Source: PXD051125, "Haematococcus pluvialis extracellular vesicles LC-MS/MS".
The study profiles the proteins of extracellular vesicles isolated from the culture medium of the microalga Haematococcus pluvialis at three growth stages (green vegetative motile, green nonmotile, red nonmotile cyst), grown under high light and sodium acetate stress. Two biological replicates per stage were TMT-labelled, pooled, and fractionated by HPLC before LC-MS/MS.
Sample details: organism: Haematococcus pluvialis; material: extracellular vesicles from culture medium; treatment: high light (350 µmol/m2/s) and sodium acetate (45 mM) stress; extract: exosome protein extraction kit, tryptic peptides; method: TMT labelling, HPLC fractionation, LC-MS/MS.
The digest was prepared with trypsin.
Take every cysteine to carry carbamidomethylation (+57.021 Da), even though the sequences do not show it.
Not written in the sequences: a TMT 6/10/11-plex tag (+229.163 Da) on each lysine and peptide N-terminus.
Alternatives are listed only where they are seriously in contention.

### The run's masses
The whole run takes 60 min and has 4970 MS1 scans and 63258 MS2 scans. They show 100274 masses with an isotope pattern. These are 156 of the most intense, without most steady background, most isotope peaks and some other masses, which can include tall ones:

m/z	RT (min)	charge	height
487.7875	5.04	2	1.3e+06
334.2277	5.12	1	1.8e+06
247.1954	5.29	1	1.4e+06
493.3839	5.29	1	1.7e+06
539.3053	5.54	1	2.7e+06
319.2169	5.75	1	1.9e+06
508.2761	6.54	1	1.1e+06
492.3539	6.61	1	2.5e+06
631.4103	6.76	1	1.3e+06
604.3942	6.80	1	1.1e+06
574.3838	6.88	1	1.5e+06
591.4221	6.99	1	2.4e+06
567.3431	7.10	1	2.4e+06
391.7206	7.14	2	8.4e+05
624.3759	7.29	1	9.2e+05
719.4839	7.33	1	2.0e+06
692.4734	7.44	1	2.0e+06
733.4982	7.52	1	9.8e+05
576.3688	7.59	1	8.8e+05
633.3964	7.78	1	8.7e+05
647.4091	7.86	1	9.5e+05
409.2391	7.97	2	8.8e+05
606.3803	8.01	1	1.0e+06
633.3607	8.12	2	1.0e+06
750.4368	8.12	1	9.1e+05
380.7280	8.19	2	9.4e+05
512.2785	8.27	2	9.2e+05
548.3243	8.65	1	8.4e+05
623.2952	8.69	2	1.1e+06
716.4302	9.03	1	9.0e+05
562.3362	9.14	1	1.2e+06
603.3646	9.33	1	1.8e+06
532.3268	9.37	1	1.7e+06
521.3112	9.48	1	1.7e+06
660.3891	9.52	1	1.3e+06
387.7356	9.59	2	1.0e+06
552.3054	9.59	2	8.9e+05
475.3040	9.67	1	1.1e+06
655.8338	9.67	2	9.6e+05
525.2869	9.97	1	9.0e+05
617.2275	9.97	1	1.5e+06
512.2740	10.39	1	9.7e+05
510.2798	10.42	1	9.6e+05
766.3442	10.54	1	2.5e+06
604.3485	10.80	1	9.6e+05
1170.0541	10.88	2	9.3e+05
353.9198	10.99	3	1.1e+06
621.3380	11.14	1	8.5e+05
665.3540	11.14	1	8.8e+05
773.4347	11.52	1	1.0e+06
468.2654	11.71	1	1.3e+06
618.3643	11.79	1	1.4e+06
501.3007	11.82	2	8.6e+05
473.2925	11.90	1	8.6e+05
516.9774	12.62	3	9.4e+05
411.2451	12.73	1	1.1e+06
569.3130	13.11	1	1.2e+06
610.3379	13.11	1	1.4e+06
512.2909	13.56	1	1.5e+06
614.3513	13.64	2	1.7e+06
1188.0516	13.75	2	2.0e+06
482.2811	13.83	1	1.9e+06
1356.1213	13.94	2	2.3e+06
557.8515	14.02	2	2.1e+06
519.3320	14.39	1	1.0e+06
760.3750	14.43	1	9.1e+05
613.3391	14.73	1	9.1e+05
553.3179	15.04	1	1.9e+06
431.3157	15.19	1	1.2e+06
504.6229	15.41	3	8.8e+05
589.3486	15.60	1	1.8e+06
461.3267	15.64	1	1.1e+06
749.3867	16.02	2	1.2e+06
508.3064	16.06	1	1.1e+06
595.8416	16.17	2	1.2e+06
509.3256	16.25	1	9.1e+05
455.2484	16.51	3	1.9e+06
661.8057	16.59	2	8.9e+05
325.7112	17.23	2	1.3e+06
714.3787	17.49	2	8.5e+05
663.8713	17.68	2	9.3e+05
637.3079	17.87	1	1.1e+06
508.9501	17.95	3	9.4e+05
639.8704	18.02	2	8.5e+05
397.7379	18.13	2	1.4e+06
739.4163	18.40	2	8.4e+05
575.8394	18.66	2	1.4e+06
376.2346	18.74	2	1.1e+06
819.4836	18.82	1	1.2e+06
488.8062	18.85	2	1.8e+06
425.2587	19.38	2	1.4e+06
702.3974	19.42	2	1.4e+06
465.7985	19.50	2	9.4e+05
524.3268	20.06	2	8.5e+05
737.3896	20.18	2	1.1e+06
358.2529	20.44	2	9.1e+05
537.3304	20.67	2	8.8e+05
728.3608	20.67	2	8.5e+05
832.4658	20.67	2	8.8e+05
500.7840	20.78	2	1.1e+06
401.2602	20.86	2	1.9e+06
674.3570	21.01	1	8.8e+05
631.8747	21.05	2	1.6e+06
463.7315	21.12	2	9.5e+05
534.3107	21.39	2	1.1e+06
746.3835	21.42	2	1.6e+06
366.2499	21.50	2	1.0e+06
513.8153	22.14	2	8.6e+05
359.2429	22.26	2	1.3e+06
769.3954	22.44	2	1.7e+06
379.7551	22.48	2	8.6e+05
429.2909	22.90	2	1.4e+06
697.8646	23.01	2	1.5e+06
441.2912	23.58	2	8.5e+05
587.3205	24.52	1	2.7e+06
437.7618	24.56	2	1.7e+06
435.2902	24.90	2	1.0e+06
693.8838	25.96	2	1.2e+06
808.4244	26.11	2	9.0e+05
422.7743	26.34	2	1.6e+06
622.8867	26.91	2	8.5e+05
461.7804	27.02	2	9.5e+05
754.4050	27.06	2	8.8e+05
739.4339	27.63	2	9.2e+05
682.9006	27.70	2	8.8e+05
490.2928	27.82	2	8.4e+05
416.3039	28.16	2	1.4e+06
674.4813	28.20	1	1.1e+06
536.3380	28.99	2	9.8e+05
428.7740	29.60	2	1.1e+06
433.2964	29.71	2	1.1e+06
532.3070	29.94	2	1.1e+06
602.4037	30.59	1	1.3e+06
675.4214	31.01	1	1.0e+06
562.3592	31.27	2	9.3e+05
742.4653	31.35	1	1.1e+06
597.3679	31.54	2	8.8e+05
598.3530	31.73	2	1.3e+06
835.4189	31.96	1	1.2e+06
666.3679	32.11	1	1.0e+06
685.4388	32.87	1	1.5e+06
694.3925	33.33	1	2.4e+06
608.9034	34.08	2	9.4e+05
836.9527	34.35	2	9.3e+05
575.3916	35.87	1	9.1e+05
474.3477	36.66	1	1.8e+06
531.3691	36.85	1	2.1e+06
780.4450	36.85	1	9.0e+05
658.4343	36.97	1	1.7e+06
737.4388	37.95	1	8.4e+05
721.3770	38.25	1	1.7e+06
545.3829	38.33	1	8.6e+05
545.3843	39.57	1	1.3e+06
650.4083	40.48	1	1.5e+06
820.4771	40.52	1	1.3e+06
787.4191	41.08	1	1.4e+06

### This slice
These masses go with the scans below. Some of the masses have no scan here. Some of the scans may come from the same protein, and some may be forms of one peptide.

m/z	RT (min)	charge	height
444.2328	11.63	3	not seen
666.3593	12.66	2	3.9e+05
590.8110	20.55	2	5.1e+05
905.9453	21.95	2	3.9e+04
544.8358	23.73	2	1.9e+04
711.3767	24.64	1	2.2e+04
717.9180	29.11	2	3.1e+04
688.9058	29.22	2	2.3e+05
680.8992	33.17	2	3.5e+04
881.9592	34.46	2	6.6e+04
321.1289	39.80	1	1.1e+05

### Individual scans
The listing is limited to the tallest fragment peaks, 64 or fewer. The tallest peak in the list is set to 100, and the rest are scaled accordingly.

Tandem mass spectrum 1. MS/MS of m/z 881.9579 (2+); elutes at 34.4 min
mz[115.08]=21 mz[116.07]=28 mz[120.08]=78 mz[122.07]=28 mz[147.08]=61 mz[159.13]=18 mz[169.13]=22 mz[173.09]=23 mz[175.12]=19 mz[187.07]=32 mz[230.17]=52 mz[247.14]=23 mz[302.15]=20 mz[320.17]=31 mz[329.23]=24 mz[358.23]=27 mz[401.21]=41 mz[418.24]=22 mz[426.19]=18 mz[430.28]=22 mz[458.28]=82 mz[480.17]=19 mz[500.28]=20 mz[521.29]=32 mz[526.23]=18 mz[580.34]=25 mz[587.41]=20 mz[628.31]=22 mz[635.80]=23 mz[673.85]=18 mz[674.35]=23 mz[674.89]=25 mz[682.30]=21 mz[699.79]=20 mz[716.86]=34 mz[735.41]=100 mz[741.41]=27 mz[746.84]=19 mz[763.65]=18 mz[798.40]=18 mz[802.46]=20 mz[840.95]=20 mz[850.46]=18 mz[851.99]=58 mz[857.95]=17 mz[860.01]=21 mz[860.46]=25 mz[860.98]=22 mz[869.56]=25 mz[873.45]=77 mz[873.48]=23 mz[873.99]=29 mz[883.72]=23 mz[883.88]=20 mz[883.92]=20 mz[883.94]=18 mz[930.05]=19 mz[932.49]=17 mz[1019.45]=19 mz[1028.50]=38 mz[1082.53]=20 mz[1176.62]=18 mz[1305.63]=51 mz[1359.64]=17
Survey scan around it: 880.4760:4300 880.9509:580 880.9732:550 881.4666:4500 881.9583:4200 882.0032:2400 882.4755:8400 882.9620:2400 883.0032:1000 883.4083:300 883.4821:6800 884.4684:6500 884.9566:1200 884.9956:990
Possible peptides:
1. VEPGETADAFVVSGR (firm)
From: Elongation factor Tu, chloroplastic (HaLaN_20616, A0A699ZWK5, Haematococcus lacustris)
Peak annotations: {"175.12": "y1", "418.24": "y4", "735.41": "y7", "850.46": "y8", "1305.63": "y13", "329.23": "b1", "458.28": "b2", "741.41": "b5", "1028.50": "b8", "302.15": "y3-NH3", "401.21": "y4-NH3", "500.28": "y5-NH3", "430.28": "a2", "873.45": "precursor-NH3^2", "120.08": "imm(F)", "230.17": "cleaved tag"}

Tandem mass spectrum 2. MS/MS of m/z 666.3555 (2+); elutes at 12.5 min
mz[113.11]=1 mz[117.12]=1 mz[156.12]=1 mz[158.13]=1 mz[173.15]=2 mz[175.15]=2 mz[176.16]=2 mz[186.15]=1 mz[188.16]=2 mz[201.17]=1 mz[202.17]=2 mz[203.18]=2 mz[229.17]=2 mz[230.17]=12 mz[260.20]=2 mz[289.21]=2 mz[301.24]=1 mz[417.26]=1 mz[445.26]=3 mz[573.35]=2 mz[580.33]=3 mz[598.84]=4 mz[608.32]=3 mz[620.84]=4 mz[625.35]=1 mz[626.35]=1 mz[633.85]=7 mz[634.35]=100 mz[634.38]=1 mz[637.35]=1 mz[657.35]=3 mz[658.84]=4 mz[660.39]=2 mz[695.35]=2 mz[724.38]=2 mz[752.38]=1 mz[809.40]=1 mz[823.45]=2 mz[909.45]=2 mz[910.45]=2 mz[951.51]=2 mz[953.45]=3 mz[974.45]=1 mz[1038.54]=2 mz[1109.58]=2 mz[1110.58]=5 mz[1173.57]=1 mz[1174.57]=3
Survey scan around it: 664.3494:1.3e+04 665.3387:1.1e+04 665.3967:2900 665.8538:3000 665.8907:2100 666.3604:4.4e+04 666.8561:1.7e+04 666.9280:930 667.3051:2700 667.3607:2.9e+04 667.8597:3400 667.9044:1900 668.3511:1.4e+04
Possible peptides:
1. SGAYSGGM[Oxidation]K (good)
From: ABC transporter domain-containing protein (HaLaN_03677, A0A699YF23, Haematococcus lacustris)
Peak annotations: {"580.33": "y3", "637.35": "y4", "724.38": "y5", "445.26": "b3", "608.32": "b4", "695.35": "b5", "752.38": "b6", "809.40": "b7", "573.35": "y4-CH4SO", "660.39": "y5-CH4SO", "823.45": "y6-CH4SO", "951.51": "y8-CH4SO", "289.21": "a1", "417.26": "a3", "634.35": "precursor-CH4SO^2", "657.35": "precursor-H2O^2", "230.17": "cleaved tag"}

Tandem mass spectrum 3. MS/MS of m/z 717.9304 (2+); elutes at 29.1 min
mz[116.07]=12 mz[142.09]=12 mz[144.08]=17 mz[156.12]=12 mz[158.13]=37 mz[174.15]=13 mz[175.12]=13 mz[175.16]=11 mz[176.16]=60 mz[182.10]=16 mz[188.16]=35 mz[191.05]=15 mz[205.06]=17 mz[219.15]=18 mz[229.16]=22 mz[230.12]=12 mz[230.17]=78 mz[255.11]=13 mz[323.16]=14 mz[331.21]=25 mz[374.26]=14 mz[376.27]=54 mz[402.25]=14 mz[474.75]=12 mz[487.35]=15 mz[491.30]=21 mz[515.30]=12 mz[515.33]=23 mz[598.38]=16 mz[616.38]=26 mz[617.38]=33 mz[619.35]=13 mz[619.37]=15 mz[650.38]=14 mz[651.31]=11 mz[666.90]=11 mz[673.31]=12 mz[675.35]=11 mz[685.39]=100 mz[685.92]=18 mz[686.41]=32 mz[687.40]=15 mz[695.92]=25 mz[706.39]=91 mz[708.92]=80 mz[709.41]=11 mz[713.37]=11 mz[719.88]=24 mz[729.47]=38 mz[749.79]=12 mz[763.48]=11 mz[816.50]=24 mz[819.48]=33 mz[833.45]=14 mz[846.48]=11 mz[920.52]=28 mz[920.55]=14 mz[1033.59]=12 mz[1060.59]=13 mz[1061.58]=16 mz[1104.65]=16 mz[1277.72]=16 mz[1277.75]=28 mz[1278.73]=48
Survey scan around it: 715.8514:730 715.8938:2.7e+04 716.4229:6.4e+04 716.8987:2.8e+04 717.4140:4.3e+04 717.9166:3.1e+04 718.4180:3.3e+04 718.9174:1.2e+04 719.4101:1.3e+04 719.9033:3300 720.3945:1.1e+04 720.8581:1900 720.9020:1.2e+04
Possible peptides:
1. TALTISGADK (firm)
From: Large ribosomal subunit protein uL6c (HaLaN_16394, A0A699ZLM9, Haematococcus lacustris)
Peak annotations: {"376.27": "y1", "491.30": "y2", "619.35": "y4", "706.39": "y5", "920.52": "y7", "1033.59": "y8", "1104.65": "y9", "331.21": "b1", "402.25": "b2", "515.33": "b3", "616.38": "b4", "729.47": "b5", "816.50": "b6", "598.38": "b4-H2O", "374.26": "a2", "487.35": "a3", "708.92": "precursor-H2O^2", "709.41": "precursor-NH3^2", "230.17": "cleaved tag"}

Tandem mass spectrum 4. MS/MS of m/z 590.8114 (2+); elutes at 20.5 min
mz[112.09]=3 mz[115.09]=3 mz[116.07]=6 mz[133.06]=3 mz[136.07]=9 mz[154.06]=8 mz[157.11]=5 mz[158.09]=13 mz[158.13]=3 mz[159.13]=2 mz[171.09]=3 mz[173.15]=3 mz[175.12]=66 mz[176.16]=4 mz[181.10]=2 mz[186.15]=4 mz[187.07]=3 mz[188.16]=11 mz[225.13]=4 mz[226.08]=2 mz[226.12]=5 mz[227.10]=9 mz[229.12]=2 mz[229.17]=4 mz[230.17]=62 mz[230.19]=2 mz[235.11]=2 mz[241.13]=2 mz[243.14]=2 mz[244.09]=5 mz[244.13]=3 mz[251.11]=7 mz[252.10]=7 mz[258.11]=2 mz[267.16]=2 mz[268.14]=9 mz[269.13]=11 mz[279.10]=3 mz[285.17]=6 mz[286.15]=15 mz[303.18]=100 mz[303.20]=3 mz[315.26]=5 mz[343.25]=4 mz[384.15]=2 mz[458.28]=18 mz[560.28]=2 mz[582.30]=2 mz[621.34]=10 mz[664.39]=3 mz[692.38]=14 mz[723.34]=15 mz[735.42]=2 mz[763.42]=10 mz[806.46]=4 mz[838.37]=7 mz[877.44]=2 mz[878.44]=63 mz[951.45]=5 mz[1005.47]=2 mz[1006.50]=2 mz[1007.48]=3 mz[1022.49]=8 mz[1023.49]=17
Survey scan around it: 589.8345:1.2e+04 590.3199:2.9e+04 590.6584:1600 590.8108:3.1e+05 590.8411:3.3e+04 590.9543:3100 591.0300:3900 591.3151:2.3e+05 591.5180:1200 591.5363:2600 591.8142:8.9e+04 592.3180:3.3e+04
Possible peptides:
1. LDYAADQR (firm)
From: ABC transporter domain-containing protein (HaLaN_03677, A0A699YF23, Haematococcus lacustris)
Peak annotations: {"175.12": "y1", "303.18": "y2", "560.28": "y5", "723.34": "y6", "838.37": "y7", "343.25": "b1", "458.28": "b2", "621.34": "b3", "692.38": "b4", "763.42": "b5", "878.44": "b6", "1006.50": "b7", "157.11": "y1-H2O", "158.09": "y1-NH3", "285.17": "y2-H2O", "286.15": "y2-NH3", "315.26": "a1", "664.39": "a4", "735.42": "a5", "582.30": "precursor-NH3^2", "187.07": "internal AD", "235.11": "internal YA", "244.09": "internal DQ", "258.11": "internal AAD", "279.10": "internal DY", "112.09": "imm(R-NH3)", "136.07": "imm(Y)", "230.17": "cleaved tag"}

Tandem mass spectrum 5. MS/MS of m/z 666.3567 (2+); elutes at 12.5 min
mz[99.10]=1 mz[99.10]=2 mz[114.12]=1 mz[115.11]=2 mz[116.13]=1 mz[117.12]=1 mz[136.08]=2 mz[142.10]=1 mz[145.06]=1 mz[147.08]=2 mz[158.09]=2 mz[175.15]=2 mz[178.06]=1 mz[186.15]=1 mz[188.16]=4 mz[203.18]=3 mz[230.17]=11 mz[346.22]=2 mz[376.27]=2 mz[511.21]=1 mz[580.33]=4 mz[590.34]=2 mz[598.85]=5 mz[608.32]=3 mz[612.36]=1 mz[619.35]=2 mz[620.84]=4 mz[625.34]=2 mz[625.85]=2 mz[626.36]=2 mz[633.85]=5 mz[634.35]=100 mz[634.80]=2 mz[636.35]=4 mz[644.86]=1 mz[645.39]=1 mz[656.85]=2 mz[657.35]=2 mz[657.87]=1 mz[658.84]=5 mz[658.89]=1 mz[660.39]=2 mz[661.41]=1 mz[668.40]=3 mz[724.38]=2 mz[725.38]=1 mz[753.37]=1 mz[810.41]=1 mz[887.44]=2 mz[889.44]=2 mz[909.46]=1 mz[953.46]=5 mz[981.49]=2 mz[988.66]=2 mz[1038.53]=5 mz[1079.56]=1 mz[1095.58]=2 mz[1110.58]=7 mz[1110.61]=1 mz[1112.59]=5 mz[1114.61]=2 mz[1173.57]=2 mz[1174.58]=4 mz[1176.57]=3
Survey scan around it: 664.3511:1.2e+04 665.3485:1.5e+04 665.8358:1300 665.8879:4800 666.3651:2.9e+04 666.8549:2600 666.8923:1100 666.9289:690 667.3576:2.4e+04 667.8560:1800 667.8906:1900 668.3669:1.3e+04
Same precursor as scan 2 and at about the same time. Recurring here: that scan's b4, y3 and y5.
Possible peptides:
1. SGAYSGGM[Oxidation]K (good)
From: ABC transporter domain-containing protein (HaLaN_03677, A0A699YF23, Haematococcus lacustris)
Peak annotations: {"376.27": "y1", "580.33": "y3", "724.38": "y5", "887.44": "y6", "608.32": "b4", "660.39": "y5-CH4SO", "346.22": "a2", "634.35": "precursor-CH4SO^2", "657.35": "precursor-H2O^2", "136.08": "imm(Y)", "230.17": "cleaved tag"}

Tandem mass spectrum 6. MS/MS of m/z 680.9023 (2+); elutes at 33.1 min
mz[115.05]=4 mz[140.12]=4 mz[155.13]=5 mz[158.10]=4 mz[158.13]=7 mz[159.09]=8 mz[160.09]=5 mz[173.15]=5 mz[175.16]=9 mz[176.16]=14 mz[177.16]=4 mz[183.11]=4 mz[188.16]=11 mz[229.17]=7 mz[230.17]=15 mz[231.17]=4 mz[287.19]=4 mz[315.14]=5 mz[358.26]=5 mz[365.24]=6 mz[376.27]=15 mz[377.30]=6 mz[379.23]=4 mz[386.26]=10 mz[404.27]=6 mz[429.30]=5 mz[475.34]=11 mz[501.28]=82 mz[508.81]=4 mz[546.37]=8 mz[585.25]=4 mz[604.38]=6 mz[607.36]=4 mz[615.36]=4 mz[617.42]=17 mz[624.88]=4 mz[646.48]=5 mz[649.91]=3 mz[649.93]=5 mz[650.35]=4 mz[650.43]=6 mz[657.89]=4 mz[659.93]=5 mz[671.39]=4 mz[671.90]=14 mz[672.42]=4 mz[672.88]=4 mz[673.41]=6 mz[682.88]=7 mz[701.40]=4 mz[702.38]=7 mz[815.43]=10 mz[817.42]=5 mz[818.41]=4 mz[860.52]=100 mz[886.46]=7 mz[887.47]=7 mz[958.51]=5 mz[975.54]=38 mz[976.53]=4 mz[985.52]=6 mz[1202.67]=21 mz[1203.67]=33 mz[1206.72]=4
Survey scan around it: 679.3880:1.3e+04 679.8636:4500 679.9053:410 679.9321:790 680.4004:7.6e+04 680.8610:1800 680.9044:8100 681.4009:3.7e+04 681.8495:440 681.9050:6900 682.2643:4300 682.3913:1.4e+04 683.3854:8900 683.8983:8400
Possible peptides:
1. GVN[Deamidated]GWAAVK (firm)
From: ABC transporter domain-containing protein (HaLaN_03677, A0A699YF23, Haematococcus lacustris)
Peak annotations: {"376.27": "y1", "475.34": "y2", "546.37": "y3", "617.42": "y4", "860.52": "y6", "975.54": "y7", "287.19": "b1", "386.26": "b2", "501.28": "b3", "815.43": "b6", "886.46": "b7", "985.52": "b8", "958.51": "y7-NH3", "358.26": "a2", "671.90": "precursor-H2O^2", "315.14": "internal GWA", "159.09": "imm(W)", "230.17": "cleaved tag"}

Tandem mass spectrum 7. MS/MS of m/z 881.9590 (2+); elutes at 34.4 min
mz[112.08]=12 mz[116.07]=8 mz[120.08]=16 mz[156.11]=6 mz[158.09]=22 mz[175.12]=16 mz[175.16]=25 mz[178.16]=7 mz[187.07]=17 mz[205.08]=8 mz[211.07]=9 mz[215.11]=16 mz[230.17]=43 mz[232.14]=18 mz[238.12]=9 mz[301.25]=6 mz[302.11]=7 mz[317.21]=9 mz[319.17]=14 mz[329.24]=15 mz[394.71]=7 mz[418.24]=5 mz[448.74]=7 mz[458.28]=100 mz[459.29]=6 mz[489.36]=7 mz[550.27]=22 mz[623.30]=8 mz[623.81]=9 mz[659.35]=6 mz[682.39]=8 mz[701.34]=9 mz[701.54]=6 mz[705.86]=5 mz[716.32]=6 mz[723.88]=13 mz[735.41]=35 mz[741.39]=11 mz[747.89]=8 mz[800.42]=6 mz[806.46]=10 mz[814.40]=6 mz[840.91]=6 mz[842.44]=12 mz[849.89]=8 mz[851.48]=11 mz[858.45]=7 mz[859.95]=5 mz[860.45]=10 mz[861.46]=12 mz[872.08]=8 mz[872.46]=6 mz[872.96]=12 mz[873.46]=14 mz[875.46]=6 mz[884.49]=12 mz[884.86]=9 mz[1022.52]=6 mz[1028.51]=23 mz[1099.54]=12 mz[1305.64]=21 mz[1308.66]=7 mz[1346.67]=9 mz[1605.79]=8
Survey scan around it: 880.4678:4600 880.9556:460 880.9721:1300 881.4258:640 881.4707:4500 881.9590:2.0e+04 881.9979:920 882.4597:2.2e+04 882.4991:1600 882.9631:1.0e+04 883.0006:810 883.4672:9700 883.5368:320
Same precursor as scan 1 and at about the same time. The peaks in common include scan 1's b1, b2, b5, b8, y1, y4, y7 and y13.
Possible peptides:
1. VEPGETADAFVVSGR (firm)
From: Elongation factor Tu, chloroplastic (HaLaN_20616, A0A699ZWK5, Haematococcus lacustris)
Peak annotations: {"175.12": "y1", "232.14": "y2", "319.17": "y3", "418.24": "y4", "735.41": "y7", "1022.52": "y10", "1305.64": "y13", "329.24": "b1", "458.28": "b2", "741.39": "b5", "842.44": "b6", "1028.51": "b8", "1099.54": "b9", "158.09": "y1-NH3", "215.11": "y2-NH3", "301.25": "a1", "872.96": "precursor-H2O^2", "187.07": "internal GE", "120.08": "imm(F)", "230.17": "cleaved tag", "873.46": "precursor-H2O^2 M+1"}

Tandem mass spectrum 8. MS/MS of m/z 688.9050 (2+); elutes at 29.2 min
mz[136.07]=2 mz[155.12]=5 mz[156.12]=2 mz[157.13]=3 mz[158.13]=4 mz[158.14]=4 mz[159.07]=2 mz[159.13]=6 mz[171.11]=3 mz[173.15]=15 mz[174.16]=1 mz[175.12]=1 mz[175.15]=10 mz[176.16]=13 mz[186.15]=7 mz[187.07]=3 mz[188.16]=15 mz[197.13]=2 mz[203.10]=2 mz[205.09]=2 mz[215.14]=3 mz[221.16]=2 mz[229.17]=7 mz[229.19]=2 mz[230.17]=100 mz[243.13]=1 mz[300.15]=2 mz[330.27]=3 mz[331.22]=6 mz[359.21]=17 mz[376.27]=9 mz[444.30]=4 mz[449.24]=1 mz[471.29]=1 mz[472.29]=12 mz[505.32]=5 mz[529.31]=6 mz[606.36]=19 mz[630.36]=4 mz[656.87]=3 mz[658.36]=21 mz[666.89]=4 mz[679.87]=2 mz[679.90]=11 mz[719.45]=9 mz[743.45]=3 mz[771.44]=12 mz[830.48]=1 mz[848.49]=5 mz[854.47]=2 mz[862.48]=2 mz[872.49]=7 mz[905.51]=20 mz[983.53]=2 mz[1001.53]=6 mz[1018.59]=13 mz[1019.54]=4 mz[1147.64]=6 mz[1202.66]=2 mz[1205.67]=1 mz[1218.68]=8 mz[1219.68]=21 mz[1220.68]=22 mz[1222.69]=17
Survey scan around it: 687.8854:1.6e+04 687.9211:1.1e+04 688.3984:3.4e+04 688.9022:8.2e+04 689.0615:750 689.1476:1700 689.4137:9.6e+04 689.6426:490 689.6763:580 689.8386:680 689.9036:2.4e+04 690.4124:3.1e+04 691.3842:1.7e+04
Possible peptides:
1. EIGEITEK (firm)
From: Alpha-soluble NSF attachment protein (HaLaN_16766, A0A699ZJL2, Haematococcus lacustris)
Peak annotations: {"376.27": "y1", "505.32": "y2", "606.36": "y3", "719.45": "y4", "848.49": "y5", "905.51": "y6", "1018.59": "y7", "359.21": "b1", "472.29": "b2", "529.31": "b3", "658.36": "b4", "771.44": "b5", "872.49": "b6", "1001.53": "b7", "830.48": "y5-H2O", "854.47": "b6-H2O", "983.53": "b7-H2O", "331.22": "a1", "444.30": "a2", "630.36": "a4", "743.45": "a5", "679.90": "precursor-H2O^2", "300.15": "internal IGE", "230.17": "cleaved tag"}

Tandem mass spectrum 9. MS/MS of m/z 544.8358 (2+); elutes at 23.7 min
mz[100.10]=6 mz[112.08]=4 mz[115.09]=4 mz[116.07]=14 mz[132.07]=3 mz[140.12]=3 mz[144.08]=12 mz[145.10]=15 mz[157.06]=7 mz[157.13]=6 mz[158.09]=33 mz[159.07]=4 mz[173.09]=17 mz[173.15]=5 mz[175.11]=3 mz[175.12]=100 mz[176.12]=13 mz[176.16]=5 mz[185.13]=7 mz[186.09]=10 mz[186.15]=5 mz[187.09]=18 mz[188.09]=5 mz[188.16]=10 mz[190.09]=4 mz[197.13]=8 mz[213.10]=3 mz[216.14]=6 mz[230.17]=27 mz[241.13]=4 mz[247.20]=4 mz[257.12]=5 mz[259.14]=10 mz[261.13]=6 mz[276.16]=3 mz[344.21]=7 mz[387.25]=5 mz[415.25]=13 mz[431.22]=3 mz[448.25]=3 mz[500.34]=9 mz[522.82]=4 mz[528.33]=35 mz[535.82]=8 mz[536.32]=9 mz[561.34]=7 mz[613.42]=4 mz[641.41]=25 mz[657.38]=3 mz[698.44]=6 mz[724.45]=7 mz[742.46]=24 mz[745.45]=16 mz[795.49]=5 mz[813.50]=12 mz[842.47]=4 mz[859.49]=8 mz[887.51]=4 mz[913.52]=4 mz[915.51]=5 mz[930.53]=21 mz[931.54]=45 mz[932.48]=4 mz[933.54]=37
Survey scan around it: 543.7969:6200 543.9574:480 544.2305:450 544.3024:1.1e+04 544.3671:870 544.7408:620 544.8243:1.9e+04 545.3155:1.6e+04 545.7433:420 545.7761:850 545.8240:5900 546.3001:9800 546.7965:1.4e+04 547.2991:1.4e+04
Possible peptides:
1. NALLTATR (firm)
From: Elongation factor Tu, chloroplastic (HaLaN_20616, A0A699ZWK5, Haematococcus lacustris)
Peak annotations: {"175.12": "y1", "276.16": "y2", "448.25": "y4", "561.34": "y5", "745.45": "y7", "344.21": "b1", "415.25": "b2", "528.33": "b3", "641.41": "b4", "742.46": "b5", "813.50": "b6", "158.09": "y1-NH3", "259.14": "y2-NH3", "431.22": "y4-NH3", "724.45": "b5-H2O", "795.49": "b6-H2O", "387.25": "a2", "500.34": "a3", "613.42": "a4", "535.82": "precursor-H2O^2", "536.32": "precursor-NH3^2", "145.10": "internal TA-CO", "157.13": "internal AL-CO", "173.09": "internal TA", "185.13": "internal AL", "112.08": "imm(R-NH3)", "230.17": "cleaved tag", "176.12": "y1 M+1"}

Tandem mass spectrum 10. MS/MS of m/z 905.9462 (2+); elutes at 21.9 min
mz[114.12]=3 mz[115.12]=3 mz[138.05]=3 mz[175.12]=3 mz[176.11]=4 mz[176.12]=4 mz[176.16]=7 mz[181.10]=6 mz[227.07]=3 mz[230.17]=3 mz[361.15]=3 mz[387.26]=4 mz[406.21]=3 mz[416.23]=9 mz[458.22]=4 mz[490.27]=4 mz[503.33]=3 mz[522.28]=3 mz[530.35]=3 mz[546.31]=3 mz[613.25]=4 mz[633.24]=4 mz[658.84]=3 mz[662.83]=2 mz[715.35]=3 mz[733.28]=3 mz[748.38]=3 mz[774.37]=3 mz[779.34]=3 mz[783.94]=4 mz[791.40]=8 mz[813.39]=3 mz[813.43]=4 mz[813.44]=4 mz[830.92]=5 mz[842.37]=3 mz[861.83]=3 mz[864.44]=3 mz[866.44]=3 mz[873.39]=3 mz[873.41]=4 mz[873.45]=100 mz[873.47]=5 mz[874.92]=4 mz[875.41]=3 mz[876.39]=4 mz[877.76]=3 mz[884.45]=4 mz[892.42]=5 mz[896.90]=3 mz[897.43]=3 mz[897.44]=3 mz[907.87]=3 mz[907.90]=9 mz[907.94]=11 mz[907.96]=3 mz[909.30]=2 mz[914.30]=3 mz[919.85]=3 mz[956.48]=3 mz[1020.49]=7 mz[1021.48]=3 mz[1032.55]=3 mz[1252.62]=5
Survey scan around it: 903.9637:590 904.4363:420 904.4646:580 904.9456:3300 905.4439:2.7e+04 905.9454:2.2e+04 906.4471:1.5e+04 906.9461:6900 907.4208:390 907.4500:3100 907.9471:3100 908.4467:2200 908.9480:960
Possible peptides:
1. GEM[Oxidation]TDLQPSLGSSSR as its M+1 isotope (tentative)
From: Elongation factor Tu, chloroplastic (HaLaN_20616, A0A699ZWK5, Haematococcus lacustris), if the peptide is right
Peak annotations: {"175.12": "y1", "416.23": "b2", "779.34": "b5", "892.42": "b6", "1020.49": "b7", "956.48": "b7-CH4SO", "873.45": "precursor-CH4SO^2"}

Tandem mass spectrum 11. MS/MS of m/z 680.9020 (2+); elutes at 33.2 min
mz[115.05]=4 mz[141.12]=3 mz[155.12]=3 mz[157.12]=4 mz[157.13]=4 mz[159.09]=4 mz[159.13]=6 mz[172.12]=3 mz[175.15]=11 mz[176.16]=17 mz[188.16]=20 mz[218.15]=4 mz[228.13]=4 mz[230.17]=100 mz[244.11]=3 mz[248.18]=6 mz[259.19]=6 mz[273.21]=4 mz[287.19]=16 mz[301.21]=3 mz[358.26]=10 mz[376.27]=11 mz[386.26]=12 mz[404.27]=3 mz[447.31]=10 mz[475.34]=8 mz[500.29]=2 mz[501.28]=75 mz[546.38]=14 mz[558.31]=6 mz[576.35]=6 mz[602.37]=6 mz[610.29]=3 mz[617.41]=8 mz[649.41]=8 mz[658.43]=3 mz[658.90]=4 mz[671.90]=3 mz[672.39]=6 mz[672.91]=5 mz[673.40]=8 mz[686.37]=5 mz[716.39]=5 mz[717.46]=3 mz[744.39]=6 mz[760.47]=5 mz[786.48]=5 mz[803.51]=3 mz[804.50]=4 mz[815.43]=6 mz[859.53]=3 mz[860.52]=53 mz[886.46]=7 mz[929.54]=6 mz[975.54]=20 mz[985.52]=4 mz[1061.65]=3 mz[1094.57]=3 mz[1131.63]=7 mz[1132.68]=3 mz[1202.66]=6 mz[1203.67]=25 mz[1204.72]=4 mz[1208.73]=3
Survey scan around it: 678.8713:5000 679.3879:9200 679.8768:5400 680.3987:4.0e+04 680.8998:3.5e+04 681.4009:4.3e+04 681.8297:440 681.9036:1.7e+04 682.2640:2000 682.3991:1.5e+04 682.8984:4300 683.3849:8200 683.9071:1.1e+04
Same precursor as scan 6 and at about the same time. The peaks in common include scan 6's b7, b8, y1, y2, y3, y4, y6 and y7.
Possible peptides:
1. GVN[Deamidated]GWAAVK (firm)
From: ABC transporter domain-containing protein (HaLaN_03677, A0A699YF23, Haematococcus lacustris)
Peak annotations: {"376.27": "y1", "475.34": "y2", "546.38": "y3", "617.41": "y4", "860.52": "y6", "975.54": "y7", "287.19": "b1", "386.26": "b2", "501.28": "b3", "558.31": "b4", "744.39": "b5", "815.43": "b6", "886.46": "b7", "985.52": "b8", "259.19": "a1", "358.26": "a2", "716.39": "a5", "671.90": "precursor-H2O^2", "672.39": "precursor-NH3^2", "244.11": "internal GW", "230.17": "cleaved tag"}

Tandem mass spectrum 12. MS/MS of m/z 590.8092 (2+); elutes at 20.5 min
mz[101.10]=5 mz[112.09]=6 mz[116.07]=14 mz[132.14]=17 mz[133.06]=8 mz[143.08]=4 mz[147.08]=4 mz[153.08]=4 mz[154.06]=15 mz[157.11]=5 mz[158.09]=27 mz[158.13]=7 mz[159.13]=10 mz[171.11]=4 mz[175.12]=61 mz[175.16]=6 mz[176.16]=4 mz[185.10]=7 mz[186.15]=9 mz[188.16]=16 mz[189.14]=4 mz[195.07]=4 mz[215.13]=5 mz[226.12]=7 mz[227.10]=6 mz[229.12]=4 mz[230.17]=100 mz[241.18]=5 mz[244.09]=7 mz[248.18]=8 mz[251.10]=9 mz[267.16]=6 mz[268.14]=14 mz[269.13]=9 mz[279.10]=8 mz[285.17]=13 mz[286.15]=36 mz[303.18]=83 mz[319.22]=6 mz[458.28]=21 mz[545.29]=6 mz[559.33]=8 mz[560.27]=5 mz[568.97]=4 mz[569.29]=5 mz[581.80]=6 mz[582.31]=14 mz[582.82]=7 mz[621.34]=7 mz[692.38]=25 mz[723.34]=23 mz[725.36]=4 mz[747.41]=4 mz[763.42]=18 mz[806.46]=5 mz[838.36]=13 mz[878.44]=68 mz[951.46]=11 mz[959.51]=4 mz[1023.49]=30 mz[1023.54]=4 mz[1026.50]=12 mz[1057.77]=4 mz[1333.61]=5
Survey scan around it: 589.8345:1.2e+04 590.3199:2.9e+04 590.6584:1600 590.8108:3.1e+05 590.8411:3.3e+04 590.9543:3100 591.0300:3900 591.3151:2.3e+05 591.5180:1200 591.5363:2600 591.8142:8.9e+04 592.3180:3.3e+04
The same precursor as scan 4 and at about the same time. The peaks in common include that scan's b4, b5, b6, y1, y2, y5, y6 and y7.
Possible peptides:
1. LDYAADQR (firm)
From: ABC transporter domain-containing protein (HaLaN_03677, A0A699YF23, Haematococcus lacustris)
Peak annotations: {"175.12": "y1", "303.18": "y2", "560.27": "y5", "723.34": "y6", "838.36": "y7", "458.28": "b2", "621.34": "b3", "692.38": "b4", "763.42": "b5", "878.44": "b6", "157.11": "y1-H2O", "158.09": "y1-NH3", "285.17": "y2-H2O", "286.15": "y2-NH3", "581.80": "precursor-H2O^2", "143.08": "internal AA", "244.09": "internal DQ", "251.10": "internal DY-CO", "279.10": "internal DY", "112.09": "imm(R-NH3)", "230.17": "cleaved tag"}

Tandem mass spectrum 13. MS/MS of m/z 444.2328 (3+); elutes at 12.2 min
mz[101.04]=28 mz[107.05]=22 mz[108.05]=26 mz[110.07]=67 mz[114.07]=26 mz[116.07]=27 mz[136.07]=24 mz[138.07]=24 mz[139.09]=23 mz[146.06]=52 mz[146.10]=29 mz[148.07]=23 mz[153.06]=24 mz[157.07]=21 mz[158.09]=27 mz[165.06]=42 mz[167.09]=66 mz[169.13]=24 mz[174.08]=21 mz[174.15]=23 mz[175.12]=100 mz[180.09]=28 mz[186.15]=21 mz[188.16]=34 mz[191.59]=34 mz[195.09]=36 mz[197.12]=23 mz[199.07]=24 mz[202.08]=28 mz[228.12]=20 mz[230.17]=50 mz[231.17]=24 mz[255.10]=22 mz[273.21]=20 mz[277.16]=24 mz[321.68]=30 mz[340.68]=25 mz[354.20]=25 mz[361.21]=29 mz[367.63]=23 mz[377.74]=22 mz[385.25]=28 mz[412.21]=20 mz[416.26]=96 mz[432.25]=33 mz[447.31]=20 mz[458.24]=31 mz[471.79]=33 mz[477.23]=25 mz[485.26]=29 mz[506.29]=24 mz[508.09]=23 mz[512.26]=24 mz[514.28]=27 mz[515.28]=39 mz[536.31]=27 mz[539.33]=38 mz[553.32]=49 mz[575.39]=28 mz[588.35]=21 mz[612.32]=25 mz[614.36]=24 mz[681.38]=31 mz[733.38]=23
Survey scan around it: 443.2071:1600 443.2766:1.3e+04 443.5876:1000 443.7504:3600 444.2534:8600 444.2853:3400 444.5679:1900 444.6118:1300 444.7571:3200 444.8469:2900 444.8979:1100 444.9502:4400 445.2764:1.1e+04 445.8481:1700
Possible peptides:
1. MAM[Oxidation]AQHGLAR (tentative)
From: Large ribosomal subunit protein uL6c (HaLaN_16394, A0A699ZLM9, Haematococcus lacustris), if the peptide is right
Peak annotations: {"175.12": "y1", "416.26": "y4", "553.32": "y5", "277.16": "y5^2", "681.38": "y6", "361.21": "b1", "432.25": "b2", "158.09": "y1-NH3", "477.23": "y9-NH3^2"}

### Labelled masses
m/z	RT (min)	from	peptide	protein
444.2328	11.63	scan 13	MAM[Oxidation]AQHGLAR (uncertain)	Large ribosomal subunit protein uL6c (A0A699ZLM9), if the peptide is right
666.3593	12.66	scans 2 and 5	SGAYSGGM[Oxidation]K	ABC transporter domain-containing protein (A0A699YF23)
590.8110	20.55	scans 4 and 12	LDYAADQR	ABC transporter domain-containing protein (A0A699YF23)
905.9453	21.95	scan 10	GEM[Oxidation]TDLQPSLGSSSR as its M+1 isotope (only a guess)	Elongation factor Tu, chloroplastic (A0A699ZWK5), if the peptide is right
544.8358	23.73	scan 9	NALLTATR	Elongation factor Tu, chloroplastic (A0A699ZWK5)
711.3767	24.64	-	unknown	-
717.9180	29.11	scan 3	TALTISGADK	Large ribosomal subunit protein uL6c (A0A699ZLM9)
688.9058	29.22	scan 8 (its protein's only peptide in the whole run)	EIGEITEK	Alpha-soluble NSF attachment protein (A0A699ZJL2) (rests on one peptide)
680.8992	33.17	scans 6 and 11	GVN[Deamidated]GWAAVK	ABC transporter domain-containing protein (A0A699YF23)
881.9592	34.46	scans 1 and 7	VEPGETADAFVVSGR	Elongation factor Tu, chloroplastic (A0A699ZWK5)
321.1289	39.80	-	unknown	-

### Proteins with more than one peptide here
- Scans 1, 7 and 9: 2 peptides of Elongation factor Tu, chloroplastic (HaLaN_20616, A0A699ZWK5, Haematococcus lacustris). These scans cover residues 424-438 and 530-537 of its 569 residues. Scan 10 may belong here too.
- Scans 2, 4, 5, 6, 11 and 12: 3 peptides of ABC transporter domain-containing protein (HaLaN_03677, A0A699YF23, Haematococcus lacustris). These scans cover residues 336-344 and 356-372 of its 763 residues.